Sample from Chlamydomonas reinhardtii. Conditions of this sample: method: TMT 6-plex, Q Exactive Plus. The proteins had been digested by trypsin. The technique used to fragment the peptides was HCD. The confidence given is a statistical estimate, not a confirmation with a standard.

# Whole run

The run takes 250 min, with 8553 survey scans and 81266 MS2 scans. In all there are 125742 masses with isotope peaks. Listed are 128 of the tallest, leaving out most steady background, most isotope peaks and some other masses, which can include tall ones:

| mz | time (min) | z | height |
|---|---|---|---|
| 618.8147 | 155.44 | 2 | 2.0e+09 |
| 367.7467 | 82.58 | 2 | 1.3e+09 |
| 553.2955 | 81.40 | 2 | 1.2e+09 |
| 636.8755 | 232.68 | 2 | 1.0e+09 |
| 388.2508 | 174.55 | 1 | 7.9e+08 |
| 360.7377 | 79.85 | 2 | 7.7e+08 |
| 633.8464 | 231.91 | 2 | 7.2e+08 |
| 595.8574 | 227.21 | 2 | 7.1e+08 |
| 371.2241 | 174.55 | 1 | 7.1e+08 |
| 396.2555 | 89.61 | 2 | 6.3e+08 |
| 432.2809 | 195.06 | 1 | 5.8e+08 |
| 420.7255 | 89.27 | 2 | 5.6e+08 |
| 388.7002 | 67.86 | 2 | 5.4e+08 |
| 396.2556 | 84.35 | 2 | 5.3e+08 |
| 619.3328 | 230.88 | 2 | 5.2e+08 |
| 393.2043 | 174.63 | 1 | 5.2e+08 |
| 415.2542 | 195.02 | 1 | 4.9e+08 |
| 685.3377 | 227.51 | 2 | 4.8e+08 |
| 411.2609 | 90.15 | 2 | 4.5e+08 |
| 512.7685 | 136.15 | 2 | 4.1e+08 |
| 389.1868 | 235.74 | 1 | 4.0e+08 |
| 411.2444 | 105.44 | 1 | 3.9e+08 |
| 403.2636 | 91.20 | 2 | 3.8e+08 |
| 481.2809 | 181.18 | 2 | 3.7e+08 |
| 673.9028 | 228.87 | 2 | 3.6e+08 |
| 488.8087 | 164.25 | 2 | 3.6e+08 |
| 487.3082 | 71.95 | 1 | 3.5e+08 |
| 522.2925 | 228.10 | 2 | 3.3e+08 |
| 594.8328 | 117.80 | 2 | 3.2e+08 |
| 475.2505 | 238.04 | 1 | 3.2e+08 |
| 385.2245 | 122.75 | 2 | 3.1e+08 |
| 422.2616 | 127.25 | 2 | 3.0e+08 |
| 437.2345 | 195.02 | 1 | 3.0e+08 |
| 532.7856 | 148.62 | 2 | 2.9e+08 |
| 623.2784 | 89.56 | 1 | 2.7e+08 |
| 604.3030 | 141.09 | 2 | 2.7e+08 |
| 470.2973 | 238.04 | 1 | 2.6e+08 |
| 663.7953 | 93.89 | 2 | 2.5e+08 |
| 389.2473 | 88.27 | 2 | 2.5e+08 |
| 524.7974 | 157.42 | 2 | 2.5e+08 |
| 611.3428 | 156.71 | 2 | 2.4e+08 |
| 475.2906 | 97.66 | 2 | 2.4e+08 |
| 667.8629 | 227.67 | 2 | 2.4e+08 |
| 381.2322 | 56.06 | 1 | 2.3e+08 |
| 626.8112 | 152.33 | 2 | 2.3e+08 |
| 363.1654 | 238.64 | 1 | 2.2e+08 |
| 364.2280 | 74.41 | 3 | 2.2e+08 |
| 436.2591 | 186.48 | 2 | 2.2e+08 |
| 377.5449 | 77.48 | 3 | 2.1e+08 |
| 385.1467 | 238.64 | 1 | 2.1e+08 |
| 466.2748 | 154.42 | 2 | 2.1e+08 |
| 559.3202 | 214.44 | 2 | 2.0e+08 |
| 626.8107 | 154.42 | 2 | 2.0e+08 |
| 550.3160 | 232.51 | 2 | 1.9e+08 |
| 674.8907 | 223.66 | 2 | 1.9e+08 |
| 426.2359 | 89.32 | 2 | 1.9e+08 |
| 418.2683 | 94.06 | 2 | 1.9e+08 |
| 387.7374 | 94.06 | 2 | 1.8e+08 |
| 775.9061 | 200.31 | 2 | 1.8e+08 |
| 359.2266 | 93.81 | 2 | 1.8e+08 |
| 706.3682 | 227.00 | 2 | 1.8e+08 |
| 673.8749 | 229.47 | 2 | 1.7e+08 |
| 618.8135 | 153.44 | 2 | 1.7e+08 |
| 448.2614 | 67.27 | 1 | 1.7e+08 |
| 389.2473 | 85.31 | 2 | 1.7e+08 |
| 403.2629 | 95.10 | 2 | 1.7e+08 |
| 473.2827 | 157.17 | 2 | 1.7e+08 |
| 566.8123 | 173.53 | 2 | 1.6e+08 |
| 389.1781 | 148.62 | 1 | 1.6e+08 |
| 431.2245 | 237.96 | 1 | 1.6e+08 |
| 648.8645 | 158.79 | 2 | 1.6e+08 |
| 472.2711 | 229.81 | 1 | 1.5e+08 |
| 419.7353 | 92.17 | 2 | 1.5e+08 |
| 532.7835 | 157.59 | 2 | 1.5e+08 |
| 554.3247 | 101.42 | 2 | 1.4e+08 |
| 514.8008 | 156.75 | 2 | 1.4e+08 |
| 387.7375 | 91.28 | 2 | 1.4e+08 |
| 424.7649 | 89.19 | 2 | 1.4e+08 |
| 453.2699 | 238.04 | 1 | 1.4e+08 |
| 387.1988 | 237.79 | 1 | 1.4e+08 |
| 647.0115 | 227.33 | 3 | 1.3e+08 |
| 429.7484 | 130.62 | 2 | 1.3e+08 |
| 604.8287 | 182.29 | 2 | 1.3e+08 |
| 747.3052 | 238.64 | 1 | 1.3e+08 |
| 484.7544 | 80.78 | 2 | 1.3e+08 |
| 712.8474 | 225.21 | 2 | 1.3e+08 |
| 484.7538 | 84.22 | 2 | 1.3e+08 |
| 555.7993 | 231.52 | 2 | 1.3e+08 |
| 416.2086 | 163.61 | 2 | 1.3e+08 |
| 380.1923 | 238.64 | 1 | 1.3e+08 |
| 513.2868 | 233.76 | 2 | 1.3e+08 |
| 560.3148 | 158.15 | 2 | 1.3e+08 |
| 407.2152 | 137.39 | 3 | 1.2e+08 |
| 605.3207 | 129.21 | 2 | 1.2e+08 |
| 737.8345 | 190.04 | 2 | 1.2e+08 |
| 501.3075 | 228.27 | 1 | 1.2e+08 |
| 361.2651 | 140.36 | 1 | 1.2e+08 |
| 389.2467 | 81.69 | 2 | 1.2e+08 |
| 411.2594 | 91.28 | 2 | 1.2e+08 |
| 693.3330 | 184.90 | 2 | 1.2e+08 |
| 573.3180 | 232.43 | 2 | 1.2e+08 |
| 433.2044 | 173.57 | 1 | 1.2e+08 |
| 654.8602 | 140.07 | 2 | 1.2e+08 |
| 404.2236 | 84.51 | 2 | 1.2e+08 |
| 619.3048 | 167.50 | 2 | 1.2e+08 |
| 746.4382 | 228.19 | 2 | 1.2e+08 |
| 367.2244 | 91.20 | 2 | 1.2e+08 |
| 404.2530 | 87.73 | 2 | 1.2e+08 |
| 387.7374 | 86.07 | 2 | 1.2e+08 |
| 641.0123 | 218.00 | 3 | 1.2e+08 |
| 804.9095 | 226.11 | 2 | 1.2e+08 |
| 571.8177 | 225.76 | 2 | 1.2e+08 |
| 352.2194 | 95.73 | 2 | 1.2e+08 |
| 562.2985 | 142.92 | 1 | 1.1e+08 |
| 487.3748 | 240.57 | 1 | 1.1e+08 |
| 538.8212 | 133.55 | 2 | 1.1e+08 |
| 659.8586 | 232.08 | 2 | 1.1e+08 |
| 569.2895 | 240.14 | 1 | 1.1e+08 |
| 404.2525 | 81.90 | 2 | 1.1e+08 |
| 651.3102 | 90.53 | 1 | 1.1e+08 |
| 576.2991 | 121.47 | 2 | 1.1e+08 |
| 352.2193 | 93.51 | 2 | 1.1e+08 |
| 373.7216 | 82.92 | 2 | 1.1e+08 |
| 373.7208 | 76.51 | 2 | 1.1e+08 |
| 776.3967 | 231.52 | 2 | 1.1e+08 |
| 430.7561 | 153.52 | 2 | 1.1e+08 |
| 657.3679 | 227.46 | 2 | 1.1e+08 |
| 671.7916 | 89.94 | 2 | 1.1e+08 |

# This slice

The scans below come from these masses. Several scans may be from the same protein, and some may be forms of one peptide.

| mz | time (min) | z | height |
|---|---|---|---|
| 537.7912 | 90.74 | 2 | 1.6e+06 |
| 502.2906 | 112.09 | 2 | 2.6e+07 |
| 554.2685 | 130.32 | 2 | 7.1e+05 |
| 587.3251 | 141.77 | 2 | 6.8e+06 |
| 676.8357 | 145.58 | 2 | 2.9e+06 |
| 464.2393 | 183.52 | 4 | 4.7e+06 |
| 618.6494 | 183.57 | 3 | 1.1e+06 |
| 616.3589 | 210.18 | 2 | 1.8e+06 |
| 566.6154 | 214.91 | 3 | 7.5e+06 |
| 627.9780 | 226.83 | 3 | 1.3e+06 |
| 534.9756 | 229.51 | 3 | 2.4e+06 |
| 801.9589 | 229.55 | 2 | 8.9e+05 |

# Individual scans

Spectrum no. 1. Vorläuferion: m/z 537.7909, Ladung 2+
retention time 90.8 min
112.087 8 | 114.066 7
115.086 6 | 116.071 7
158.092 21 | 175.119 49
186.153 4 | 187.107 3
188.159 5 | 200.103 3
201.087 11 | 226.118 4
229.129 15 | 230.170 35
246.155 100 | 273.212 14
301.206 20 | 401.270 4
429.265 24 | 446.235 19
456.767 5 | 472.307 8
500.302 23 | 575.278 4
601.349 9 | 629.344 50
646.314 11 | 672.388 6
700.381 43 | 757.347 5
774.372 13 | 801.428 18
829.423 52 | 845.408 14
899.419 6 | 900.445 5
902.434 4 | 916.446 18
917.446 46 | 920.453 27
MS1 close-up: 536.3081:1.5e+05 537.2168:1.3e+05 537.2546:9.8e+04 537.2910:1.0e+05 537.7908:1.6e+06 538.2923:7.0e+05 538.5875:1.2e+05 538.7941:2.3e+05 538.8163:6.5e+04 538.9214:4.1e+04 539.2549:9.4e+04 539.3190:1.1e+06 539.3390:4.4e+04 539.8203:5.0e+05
Fragment ions: 112.087: imm R-NH3 | 158.092: y1-NH3 | 175.119: y1 | 200.103: internal QA | 201.087: internal AE | 229.129: y2-NH3 | 230.170: intact tag | 246.155: y2 | 273.212: a1 | 301.206: b1 | 401.270: a2 | 429.265: b2 | 446.235: y4 | 472.307: a3 | 500.302: b3 | 575.278: y5 | 601.349: a4 | 629.344: b4 | 646.314: y6 | 672.388: a5 | 700.381: b5 | 757.347: y7-NH3 | 774.372: y7 | 801.428: a6 | 829.423: b6
Leading candidate: (tmt)-AQAEAEAR - confident, 99%

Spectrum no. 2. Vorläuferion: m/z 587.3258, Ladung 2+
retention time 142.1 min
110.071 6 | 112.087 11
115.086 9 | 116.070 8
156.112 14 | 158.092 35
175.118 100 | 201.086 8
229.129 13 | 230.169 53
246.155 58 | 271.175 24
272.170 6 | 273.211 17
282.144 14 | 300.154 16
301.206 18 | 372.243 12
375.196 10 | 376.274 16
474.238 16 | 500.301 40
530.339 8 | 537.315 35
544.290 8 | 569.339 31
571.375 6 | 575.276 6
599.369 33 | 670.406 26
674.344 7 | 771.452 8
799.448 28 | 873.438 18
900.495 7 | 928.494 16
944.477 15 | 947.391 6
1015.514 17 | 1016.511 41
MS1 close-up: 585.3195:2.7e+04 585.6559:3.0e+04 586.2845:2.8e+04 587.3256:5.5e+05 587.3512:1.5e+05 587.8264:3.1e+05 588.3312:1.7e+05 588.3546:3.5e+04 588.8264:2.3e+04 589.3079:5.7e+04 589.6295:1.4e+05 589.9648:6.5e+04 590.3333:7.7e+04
Fragment ions: 112.087: imm R-NH3 | 158.092: y1-NH3 | 175.118: y1 | 201.086: internal AE | 229.129: y2-NH3 | 230.169: intact tag | 246.155: y2 | 273.211: a1 | 282.144: internal VAE-H2O | 300.154: internal VAE | 301.206: b1 | 372.243: b2 | 375.196: y3 | 500.301: b3 | 571.375: a4 | 575.276: y5 | 599.369: b4 | 670.406: b5 | 674.344: y6 | 771.452: a6 | 799.448: b6 | 873.438: y8 | 900.495: a7 | 928.494: b7
Leading candidate: (tmt)-AAQVAEEAR - confident, 99%

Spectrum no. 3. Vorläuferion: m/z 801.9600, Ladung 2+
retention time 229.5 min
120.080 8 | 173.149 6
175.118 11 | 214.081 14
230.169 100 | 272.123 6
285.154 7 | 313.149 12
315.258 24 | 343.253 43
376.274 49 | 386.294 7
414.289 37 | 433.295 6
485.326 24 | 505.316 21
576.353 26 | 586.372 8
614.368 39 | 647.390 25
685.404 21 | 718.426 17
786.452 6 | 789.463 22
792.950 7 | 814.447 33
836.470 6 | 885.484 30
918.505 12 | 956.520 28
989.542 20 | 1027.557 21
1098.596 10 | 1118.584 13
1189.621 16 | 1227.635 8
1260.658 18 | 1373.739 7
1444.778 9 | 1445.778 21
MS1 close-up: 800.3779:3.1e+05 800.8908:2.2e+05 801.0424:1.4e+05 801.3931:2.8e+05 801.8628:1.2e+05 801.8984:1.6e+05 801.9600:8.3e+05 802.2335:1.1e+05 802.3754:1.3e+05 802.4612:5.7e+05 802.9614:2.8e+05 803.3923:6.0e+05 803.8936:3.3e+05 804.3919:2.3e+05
Fragment ions: 230.169: intact tag | 272.123: internal AAE | 285.154: internal AAAA | 315.258: a1 | 343.253: b1 | 376.274: y1 | 386.294: a2 | 414.289: b2 | 485.326: b3 | 505.316: y2 | 576.353: y3 | 586.372: a4 | 614.368: b4 | 647.390: y4 | 685.404: b5 | 718.426: y5 | 786.452: a6 | 789.463: y6 | 792.950: precursor-H2O++ | 814.447: b6 | 885.484: b7 | 918.505: y7 | 956.520: b8 | 989.542: y8 | 1027.557: b9 | 1098.596: b10 | 1118.584: y9 | 1189.621: y10 | 1227.635: b11 | 1260.658: y11
Leading candidate: (tmt)-LAAEAEAAAAEK(tmt) - confident, 99%

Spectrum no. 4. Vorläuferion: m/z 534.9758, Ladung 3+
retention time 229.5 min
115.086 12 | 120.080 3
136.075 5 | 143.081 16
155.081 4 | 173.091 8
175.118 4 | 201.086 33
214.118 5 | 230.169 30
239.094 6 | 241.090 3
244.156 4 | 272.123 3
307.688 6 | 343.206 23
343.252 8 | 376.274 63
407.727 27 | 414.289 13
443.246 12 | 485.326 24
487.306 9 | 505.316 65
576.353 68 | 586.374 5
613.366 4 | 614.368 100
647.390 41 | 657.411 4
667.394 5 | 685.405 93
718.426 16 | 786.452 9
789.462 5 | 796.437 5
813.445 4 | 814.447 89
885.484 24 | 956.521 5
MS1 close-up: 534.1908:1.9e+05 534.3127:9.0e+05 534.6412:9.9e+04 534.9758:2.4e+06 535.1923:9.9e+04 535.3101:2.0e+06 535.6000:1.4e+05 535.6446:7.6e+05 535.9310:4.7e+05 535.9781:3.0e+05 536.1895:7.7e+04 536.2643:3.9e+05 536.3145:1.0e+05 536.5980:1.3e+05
The same neutral mass as scan 3, at another charge and at about the same time. Shared peaks include scan 3's b7, b8, y1, y2, y3, y4, y5 and y6.
Fragment ions: 115.086: internal AA-CO | 143.081: internal AA | 173.091: internal AE-CO | 201.086: internal AE | 214.118: internal AAA | 230.169: intact tag | 244.156: y2-H2O++ | 272.123: internal AAE | 343.252: b1 | 376.274: y1 | 414.289: b2 | 485.326: b3 | 487.306: y2-H2O | 505.316: y2 | 576.353: y3 | 586.374: a4 | 614.368: b4 | 647.390: y4 | 657.411: a5 | 667.394: b5-H2O | 685.405: b5 | 718.426: y5 | 786.452: a6 | 789.462: y6 | 796.437: b6-H2O | 814.447: b6 | 885.484: b7 | 956.521: b8
Leading candidate: (tmt)-LAAEAEAAAAEK(tmt) - confident, 99%

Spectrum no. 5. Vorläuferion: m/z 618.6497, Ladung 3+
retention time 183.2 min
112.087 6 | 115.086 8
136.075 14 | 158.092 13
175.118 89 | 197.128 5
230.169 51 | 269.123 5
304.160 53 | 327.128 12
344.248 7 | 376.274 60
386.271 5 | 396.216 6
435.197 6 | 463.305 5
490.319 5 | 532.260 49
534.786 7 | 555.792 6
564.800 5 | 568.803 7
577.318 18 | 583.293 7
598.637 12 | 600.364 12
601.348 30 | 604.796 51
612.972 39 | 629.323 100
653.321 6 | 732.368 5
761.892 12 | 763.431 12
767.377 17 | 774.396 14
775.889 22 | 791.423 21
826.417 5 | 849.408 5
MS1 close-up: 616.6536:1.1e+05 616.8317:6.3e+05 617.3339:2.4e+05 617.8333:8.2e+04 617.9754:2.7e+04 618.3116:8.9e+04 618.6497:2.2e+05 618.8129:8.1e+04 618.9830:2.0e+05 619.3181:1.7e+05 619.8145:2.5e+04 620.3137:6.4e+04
Fragment ions: 112.087: imm R-NH3 | 136.075: imm Y | 158.092: y1-NH3 | 175.118: y1 | 197.128: internal PV | 230.169: intact tag | 304.160: y2 | 386.271: b1 | 396.216: b4++ | 435.197: internal YRD | 532.260: y8++ | 555.792: b6++ | 604.796: b7-NH3++ | 612.972: precursor-NH3+++ | 629.323: y5 | 653.321: b8-NH3++ | 763.431: a4 | 767.377: b10-NH3++ | 774.396: b4-NH3 | 775.889: b10++ | 791.423: b4
Leading candidate: (tmt)-RFEEYRDPVEER - confident, 98%

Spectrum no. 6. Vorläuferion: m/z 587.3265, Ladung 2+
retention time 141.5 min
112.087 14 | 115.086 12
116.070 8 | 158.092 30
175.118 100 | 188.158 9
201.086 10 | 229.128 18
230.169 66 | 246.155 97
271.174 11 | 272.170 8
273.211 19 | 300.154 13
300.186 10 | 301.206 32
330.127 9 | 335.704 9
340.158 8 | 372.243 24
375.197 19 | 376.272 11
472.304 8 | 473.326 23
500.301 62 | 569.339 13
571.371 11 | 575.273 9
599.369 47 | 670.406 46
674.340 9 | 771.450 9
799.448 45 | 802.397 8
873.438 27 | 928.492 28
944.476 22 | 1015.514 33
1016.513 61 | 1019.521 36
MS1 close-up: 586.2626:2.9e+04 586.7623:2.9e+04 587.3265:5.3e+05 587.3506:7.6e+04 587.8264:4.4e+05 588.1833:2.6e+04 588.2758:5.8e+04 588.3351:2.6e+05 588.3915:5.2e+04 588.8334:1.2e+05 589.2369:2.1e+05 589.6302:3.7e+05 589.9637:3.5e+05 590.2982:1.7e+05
The same precursor as scan 2. Shared peaks include scan 2's b6, b7, y1, y2, y3, y5, y6 and y8.
Fragment ions: 112.087: imm R-NH3 | 158.092: y1-NH3 | 175.118: y1 | 201.086: internal AE | 229.128: y2-NH3 | 230.169: intact tag | 246.155: y2 | 273.211: a1 | 300.154: internal VAE | 301.206: b1 | 330.127: internal AEE | 372.243: b2 | 375.197: y3 | 472.304: a3 | 500.301: b3 | 571.371: a4 | 575.273: y5 | 599.369: b4 | 670.406: b5 | 674.340: y6 | 771.450: a6 | 799.448: b6 | 802.397: y7 | 873.438: y8 | 928.492: b7
Leading candidate: (tmt)-AAQVAEEAR - confident, 99%

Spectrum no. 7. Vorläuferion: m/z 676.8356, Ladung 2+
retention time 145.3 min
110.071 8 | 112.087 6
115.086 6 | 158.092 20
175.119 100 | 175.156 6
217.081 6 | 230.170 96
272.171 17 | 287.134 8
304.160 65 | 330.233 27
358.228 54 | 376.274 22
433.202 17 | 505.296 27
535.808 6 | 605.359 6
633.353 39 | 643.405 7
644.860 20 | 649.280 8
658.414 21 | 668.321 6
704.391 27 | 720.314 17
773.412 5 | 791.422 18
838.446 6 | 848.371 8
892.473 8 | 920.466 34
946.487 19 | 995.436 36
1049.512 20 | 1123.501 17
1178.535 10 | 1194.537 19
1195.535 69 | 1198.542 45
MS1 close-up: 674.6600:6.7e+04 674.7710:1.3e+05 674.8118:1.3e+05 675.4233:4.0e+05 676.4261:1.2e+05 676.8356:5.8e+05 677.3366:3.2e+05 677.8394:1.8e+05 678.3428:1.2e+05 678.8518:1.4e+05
Fragment ions: 112.087: imm R-NH3 | 158.092: y1-NH3 | 175.119: y1 | 217.081: internal SE | 230.170: intact tag | 287.134: y2-NH3 | 304.160: y2 | 330.233: a1 | 358.228: b1 | 433.202: y3 | 505.296: b2 | 605.359: a3 | 633.353: b3 | 649.280: y5 | 668.321: precursor-NH3++ | 704.391: b4 | 720.314: y6 | 773.412: b5-H2O | 791.422: b5 | 848.371: y7 | 892.473: a6 | 920.466: b6 | 995.436: y8 | 1049.512: b7
Leading candidate: (tmt)-QFQASEEER - confident, 99%

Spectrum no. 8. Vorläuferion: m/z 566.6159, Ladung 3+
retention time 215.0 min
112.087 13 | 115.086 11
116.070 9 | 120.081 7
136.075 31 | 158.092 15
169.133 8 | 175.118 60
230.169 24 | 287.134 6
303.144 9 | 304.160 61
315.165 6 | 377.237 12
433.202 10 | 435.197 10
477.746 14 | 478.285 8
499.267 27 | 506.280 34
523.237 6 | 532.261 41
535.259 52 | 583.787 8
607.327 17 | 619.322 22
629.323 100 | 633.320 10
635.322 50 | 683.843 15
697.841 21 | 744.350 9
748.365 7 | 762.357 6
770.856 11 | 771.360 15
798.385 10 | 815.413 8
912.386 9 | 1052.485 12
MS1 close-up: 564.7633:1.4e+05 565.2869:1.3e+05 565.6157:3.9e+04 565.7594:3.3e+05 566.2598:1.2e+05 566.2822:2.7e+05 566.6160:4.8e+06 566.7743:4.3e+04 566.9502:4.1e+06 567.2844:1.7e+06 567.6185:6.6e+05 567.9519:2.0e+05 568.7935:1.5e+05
Relative to scan 5, this peptide measures about 156.10 Da lighter. Recurring here: that scan's y1, y2, y5 and y8++. Shifted by that mass, divided by the ion's charge: scan 5's b4 to 635.322 (b3 here), b6++ to 477.746 (b5++ here), b10++ to 697.841 (b9++ here).
Fragment ions: 112.087: imm R-NH3 | 120.081: imm F | 136.075: imm Y | 158.092: y1-NH3 | 175.118: y1 | 230.169: intact tag | 287.134: y2-NH3 | 304.160: y2 | 315.165: y5++ | 377.237: b1 | 433.202: y3 | 435.197: internal YRD | 477.746: b5++ | 478.285: a2 | 506.280: b2 | 532.261: y8++ | 535.259: b6++ | 583.787: b7++ | 607.327: a3 | 629.323: y5 | 633.320: b8++ | 635.322: b3 | 697.841: b9++ | 744.350: y6 | 762.357: b10++ | 798.385: b4 | 1052.485: b6-NH3
Leading candidate: (tmt)-FEEYRDPVEER - confident, 99%

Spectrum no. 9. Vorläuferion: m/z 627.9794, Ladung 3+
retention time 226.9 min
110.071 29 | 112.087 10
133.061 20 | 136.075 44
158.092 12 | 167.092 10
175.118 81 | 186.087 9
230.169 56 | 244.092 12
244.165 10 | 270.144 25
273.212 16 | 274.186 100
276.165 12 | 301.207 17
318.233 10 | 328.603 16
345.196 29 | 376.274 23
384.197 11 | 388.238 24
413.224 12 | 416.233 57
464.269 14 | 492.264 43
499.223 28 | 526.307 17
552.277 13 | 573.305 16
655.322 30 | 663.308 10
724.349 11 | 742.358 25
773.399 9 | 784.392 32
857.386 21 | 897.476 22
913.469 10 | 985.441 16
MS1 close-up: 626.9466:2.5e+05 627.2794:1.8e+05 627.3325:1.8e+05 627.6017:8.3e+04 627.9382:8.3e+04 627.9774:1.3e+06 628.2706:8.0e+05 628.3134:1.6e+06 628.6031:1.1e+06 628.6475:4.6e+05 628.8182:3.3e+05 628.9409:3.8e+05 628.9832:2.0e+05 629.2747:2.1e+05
Fragment ions: 110.071: imm H | 112.087: imm R-NH3 | 136.075: imm Y | 158.092: y1-NH3 | 175.118: y1 | 230.169: intact tag | 244.092: internal N(deam)Q | 276.165: y2 | 345.196: b1 | 413.224: y3 | 464.269: a2 | 492.264: b2 | 526.307: y4 | 655.322: b3 | 724.349: b4-H2O | 742.358: b4 | 784.392: y6 | 857.386: b5 | 897.476: y7 | 985.441: b6
Leading candidate: (tmt)-DFYSN(deam)QIEELHTR - probable, 90%

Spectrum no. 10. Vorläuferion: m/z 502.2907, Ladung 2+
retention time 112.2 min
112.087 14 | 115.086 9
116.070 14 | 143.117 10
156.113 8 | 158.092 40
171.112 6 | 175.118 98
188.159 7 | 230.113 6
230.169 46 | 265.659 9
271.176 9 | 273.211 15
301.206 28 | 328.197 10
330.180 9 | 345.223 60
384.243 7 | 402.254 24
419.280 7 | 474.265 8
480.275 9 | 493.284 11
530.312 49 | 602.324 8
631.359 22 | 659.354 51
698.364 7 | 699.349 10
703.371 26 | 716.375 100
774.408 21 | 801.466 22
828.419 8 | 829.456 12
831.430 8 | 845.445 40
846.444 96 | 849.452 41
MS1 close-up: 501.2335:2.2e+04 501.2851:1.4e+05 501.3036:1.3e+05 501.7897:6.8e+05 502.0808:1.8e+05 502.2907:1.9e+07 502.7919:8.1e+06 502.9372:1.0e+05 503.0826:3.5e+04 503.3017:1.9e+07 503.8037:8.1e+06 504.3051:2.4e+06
Fragment ions: 112.087: imm R-NH3 | 143.117: internal GL-CO | 158.092: y1-NH3 | 171.112: internal GL | 175.118: y1 | 230.113: internal TQ | 230.169: intact tag | 271.176: y2-NH3 | 273.211: a1 | 301.206: b1 | 328.197: y3-NH3 | 345.223: y3 | 384.243: b2-H2O | 402.254: b2 | 474.265: y4 | 493.284: precursor-H2O++ | 530.312: b3 | 602.324: y5 | 631.359: a4 | 659.354: b4 | 698.364: b5-H2O | 699.349: b5-NH3 | 703.371: y6 | 716.375: b5 | 801.466: a6 | 829.456: b6
Leading candidate: (tmt)-ATQEGLR - confident, 99%

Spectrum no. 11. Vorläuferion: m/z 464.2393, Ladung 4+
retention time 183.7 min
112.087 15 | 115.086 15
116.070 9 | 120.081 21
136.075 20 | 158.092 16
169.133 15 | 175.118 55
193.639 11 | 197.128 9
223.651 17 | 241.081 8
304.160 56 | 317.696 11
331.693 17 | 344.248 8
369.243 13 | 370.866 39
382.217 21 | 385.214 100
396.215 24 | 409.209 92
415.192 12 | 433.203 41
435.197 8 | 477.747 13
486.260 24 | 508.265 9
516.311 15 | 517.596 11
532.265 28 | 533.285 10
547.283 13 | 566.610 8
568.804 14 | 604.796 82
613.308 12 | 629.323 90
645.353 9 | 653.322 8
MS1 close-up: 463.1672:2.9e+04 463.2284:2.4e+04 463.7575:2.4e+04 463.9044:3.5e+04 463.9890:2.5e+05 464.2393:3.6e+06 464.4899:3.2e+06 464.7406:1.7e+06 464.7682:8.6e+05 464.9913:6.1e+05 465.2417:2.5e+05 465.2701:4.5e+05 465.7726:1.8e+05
Same neutral mass as scan 5, in a different charge state. The peaks in common include that scan's b4++, y1, y2 and y5.
Fragment ions: 112.087: imm R-NH3 | 120.081: imm F | 136.075: imm Y | 158.092: y1-NH3 | 169.133: internal PV-CO | 175.118: y1 | 193.639: b1++ | 197.128: internal PV | 304.160: y2 | 331.693: b3++ | 370.866: b6+++ | 396.215: b4++ | 409.209: b7+++ | 415.192: y3-H2O | 433.203: y3 | 435.197: internal YRD | 477.747: b5++ | 516.311: b2-NH3 | 517.596: b10+++ | 547.283: b6-NH3++ | 604.796: b7-NH3++ | 613.308: b7++ | 629.323: y5 | 645.353: b3-NH3 | 653.322: b8-NH3++
Leading candidate: (tmt)-RFEEYRDPVEER - confident, 99%

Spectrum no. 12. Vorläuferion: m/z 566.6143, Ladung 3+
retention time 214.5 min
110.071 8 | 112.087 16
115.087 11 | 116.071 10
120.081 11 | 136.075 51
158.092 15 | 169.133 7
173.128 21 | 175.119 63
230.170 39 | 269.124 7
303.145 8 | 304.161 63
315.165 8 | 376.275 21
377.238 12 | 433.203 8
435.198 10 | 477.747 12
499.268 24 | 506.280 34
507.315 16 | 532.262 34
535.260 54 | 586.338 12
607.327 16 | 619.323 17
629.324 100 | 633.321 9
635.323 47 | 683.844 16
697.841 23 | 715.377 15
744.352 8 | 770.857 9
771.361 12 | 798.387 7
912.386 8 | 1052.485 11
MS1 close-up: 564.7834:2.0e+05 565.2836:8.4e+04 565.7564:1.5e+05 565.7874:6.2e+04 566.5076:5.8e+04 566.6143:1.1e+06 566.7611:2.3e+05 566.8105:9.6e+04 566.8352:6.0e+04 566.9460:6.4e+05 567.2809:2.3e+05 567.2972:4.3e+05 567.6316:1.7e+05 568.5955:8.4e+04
Same precursor as scan 8. Recurring here: that scan's b8++, b9++, y1, y2, y3, y5, y5++ and y6.
Fragment ions: 112.087: imm R-NH3 | 120.081: imm F | 136.075: imm Y | 158.092: y1-NH3 | 175.119: y1 | 230.170: intact tag | 304.161: y2 | 315.165: y5++ | 377.238: b1 | 433.203: y3 | 435.198: internal YRD | 477.747: b5++ | 506.280: b2 | 535.260: b6++ | 607.327: a3 | 629.324: y5 | 633.321: b8++ | 635.323: b3 | 697.841: b9++ | 744.352: y6 | 798.387: b4 | 1052.485: b6-NH3
Leading candidate: (tmt)-FEEYRDPVEER - confident, 99%

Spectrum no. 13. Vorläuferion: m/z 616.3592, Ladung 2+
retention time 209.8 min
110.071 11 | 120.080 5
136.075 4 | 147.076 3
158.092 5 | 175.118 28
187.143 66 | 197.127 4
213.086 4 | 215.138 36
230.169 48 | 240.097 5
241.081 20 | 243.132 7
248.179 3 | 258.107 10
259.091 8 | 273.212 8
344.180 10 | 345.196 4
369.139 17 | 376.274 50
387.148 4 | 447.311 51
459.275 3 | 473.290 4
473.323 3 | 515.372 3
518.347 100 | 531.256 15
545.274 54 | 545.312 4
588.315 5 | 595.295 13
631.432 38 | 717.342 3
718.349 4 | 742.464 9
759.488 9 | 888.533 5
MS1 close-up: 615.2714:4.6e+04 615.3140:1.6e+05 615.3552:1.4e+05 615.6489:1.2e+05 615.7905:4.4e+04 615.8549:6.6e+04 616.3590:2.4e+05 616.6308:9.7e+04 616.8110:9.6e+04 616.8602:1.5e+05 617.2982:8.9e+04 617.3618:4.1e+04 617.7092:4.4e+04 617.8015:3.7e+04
Fragment ions: 187.143: a2 | 197.127: b2-H2O | 215.138: b2 | 230.169: intact tag | 240.097: internal EQ-H2O | 241.081: internal EE-H2O | 243.132: internal LE | 258.107: internal EQ | 259.091: internal EE | 344.180: b3 | 369.139: internal EEQ-H2O | 376.274: y1 | 387.148: internal EEQ | 447.311: y2 | 518.347: y3 | 631.432: y4 | 742.464: y5-NH3 | 759.488: y5 | 888.533: y6
Leading candidate: TLEEQIAAK(tmt) - confident, 99%

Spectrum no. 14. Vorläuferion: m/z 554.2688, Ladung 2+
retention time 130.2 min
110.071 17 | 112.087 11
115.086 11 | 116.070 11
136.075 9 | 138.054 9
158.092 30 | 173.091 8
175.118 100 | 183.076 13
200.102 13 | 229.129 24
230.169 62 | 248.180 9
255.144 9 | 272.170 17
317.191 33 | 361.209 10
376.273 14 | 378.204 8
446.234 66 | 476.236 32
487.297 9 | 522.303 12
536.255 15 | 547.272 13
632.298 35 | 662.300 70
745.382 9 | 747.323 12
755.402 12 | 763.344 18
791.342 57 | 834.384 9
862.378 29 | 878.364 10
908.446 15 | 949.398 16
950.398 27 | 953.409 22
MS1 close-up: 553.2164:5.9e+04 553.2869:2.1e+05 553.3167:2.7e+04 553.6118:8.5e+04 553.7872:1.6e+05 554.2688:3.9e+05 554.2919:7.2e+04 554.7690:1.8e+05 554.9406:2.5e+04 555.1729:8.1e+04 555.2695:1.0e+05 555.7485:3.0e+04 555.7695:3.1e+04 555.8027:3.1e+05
Fragment ions: 112.087: imm R-NH3 | 158.092: y1-NH3 | 175.118: y1 | 229.129: y2-NH3 | 230.169: intact tag | 317.191: y3 | 361.209: b1 | 446.234: y4 | 476.236: b2 | 547.272: b3 | 632.298: y6 | 662.300: b4 | 747.323: y7 | 763.344: a5 | 791.342: b5 | 834.384: a6 | 862.378: b6
Leading candidate: (tmt)-MDADEAAR - confident, 99%

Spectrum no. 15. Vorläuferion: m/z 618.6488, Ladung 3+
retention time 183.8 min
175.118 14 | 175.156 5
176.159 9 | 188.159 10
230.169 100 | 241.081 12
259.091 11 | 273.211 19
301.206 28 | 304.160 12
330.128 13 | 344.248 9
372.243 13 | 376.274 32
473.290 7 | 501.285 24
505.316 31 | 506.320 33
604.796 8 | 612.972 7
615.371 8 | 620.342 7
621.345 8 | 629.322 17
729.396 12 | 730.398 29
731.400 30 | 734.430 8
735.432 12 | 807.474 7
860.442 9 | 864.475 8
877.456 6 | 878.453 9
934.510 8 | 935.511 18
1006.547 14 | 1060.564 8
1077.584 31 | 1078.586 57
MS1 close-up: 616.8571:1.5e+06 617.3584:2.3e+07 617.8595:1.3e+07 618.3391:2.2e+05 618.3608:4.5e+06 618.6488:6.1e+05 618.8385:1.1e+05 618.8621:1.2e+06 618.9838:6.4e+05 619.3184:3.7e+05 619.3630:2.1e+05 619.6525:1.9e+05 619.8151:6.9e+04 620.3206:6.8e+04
The same precursor as scan 5. The peaks in common include scan 5's y1, y2 and y5.
Fragment ions: 175.118: y1 | 230.169: intact tag | 304.160: y2 | 604.796: b7-NH3++ | 612.972: precursor-NH3+++ | 629.322: y5
Leading candidate: (tmt)-RFEEYRDPVEER - probable, 90%

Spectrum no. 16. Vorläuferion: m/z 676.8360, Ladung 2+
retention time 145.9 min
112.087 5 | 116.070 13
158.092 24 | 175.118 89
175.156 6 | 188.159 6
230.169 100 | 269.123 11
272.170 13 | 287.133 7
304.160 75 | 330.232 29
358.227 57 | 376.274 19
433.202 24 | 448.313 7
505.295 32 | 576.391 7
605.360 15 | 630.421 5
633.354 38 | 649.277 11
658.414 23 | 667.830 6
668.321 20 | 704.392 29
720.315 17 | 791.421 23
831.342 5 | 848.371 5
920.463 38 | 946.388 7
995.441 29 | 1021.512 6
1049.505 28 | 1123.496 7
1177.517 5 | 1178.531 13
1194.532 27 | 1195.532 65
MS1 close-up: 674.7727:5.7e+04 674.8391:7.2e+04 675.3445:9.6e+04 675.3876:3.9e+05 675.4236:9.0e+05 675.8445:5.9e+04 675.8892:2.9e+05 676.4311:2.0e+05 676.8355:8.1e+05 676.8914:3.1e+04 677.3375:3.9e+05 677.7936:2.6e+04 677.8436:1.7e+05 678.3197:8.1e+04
The same precursor as scan 7. Shared peaks include that scan's b7, y1, y2, y3, y5, y6, y7 and y8.
Fragment ions: 112.087: imm R-NH3 | 158.092: y1-NH3 | 175.118: y1 | 230.169: intact tag | 287.133: y2-NH3 | 304.160: y2 | 330.232: a1 | 358.227: b1 | 433.202: y3 | 505.295: b2 | 605.360: a3 | 633.354: b3 | 649.277: y5 | 667.830: precursor-H2O++ | 668.321: precursor-NH3++ | 704.392: b4 | 720.315: y6 | 791.421: b5 | 831.342: y7-NH3 | 848.371: y7 | 920.463: b6 | 995.441: y8 | 1021.512: a7 | 1049.505: b7
Leading candidate: (tmt)-QFQASEEER - confident, 99%

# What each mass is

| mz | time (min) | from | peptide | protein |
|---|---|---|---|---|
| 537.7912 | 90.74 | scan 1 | (tmt)-AQAEAEAR | Trichohyalin-plectin-homology domain-containing protein (A8IUX7) |
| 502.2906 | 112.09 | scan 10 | (tmt)-ATQEGLR | Trichohyalin-plectin-homology domain-containing protein (A8IUX7) |
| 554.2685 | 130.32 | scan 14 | (tmt)-MDADEAAR | Trichohyalin-plectin-homology domain-containing protein (A8IUX7) |
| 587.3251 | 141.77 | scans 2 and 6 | (tmt)-AAQVAEEAR | Trichohyalin-plectin-homology domain-containing protein (A8IUX7) |
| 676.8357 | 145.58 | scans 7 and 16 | (tmt)-QFQASEEER | Trichohyalin-plectin-homology domain-containing protein (A8IUX7) |
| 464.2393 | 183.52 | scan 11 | (tmt)-RFEEYRDPVEER | Trichohyalin-plectin-homology domain-containing protein (A8IUX7) |
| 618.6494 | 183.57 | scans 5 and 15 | (tmt)-RFEEYRDPVEER | Trichohyalin-plectin-homology domain-containing protein (A8IUX7) |
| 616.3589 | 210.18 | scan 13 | TLEEQIAAK(tmt) | Trichohyalin-plectin-homology domain-containing protein (A8IUX7) |
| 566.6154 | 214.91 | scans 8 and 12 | (tmt)-FEEYRDPVEER | Trichohyalin-plectin-homology domain-containing protein (A8IUX7) |
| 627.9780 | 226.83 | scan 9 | (tmt)-DFYSN(deam)QIEELHTR | Trichohyalin-plectin-homology domain-containing protein (A8IUX7) |
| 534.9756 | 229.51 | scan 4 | (tmt)-LAAEAEAAAAEK(tmt) | Trichohyalin-plectin-homology domain-containing protein (A8IUX7) |
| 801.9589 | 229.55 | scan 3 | (tmt)-LAAEAEAAAAEK(tmt) | Trichohyalin-plectin-homology domain-containing protein (A8IUX7) |

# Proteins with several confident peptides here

- Scans 1, 2, 3, 4, 5, 6, 7, 8, 9, 10, 11, 12, 13, 14, 15 and 16: 10 peptides of Trichohyalin-plectin-homology domain-containing protein (CHLRE_14g629200v5, A8IUX7). These scans cover residues 224-232, 238-257, 274-281, 317-325, 334-341, 382-393, 411-419 and 477-488 of its 522 residues.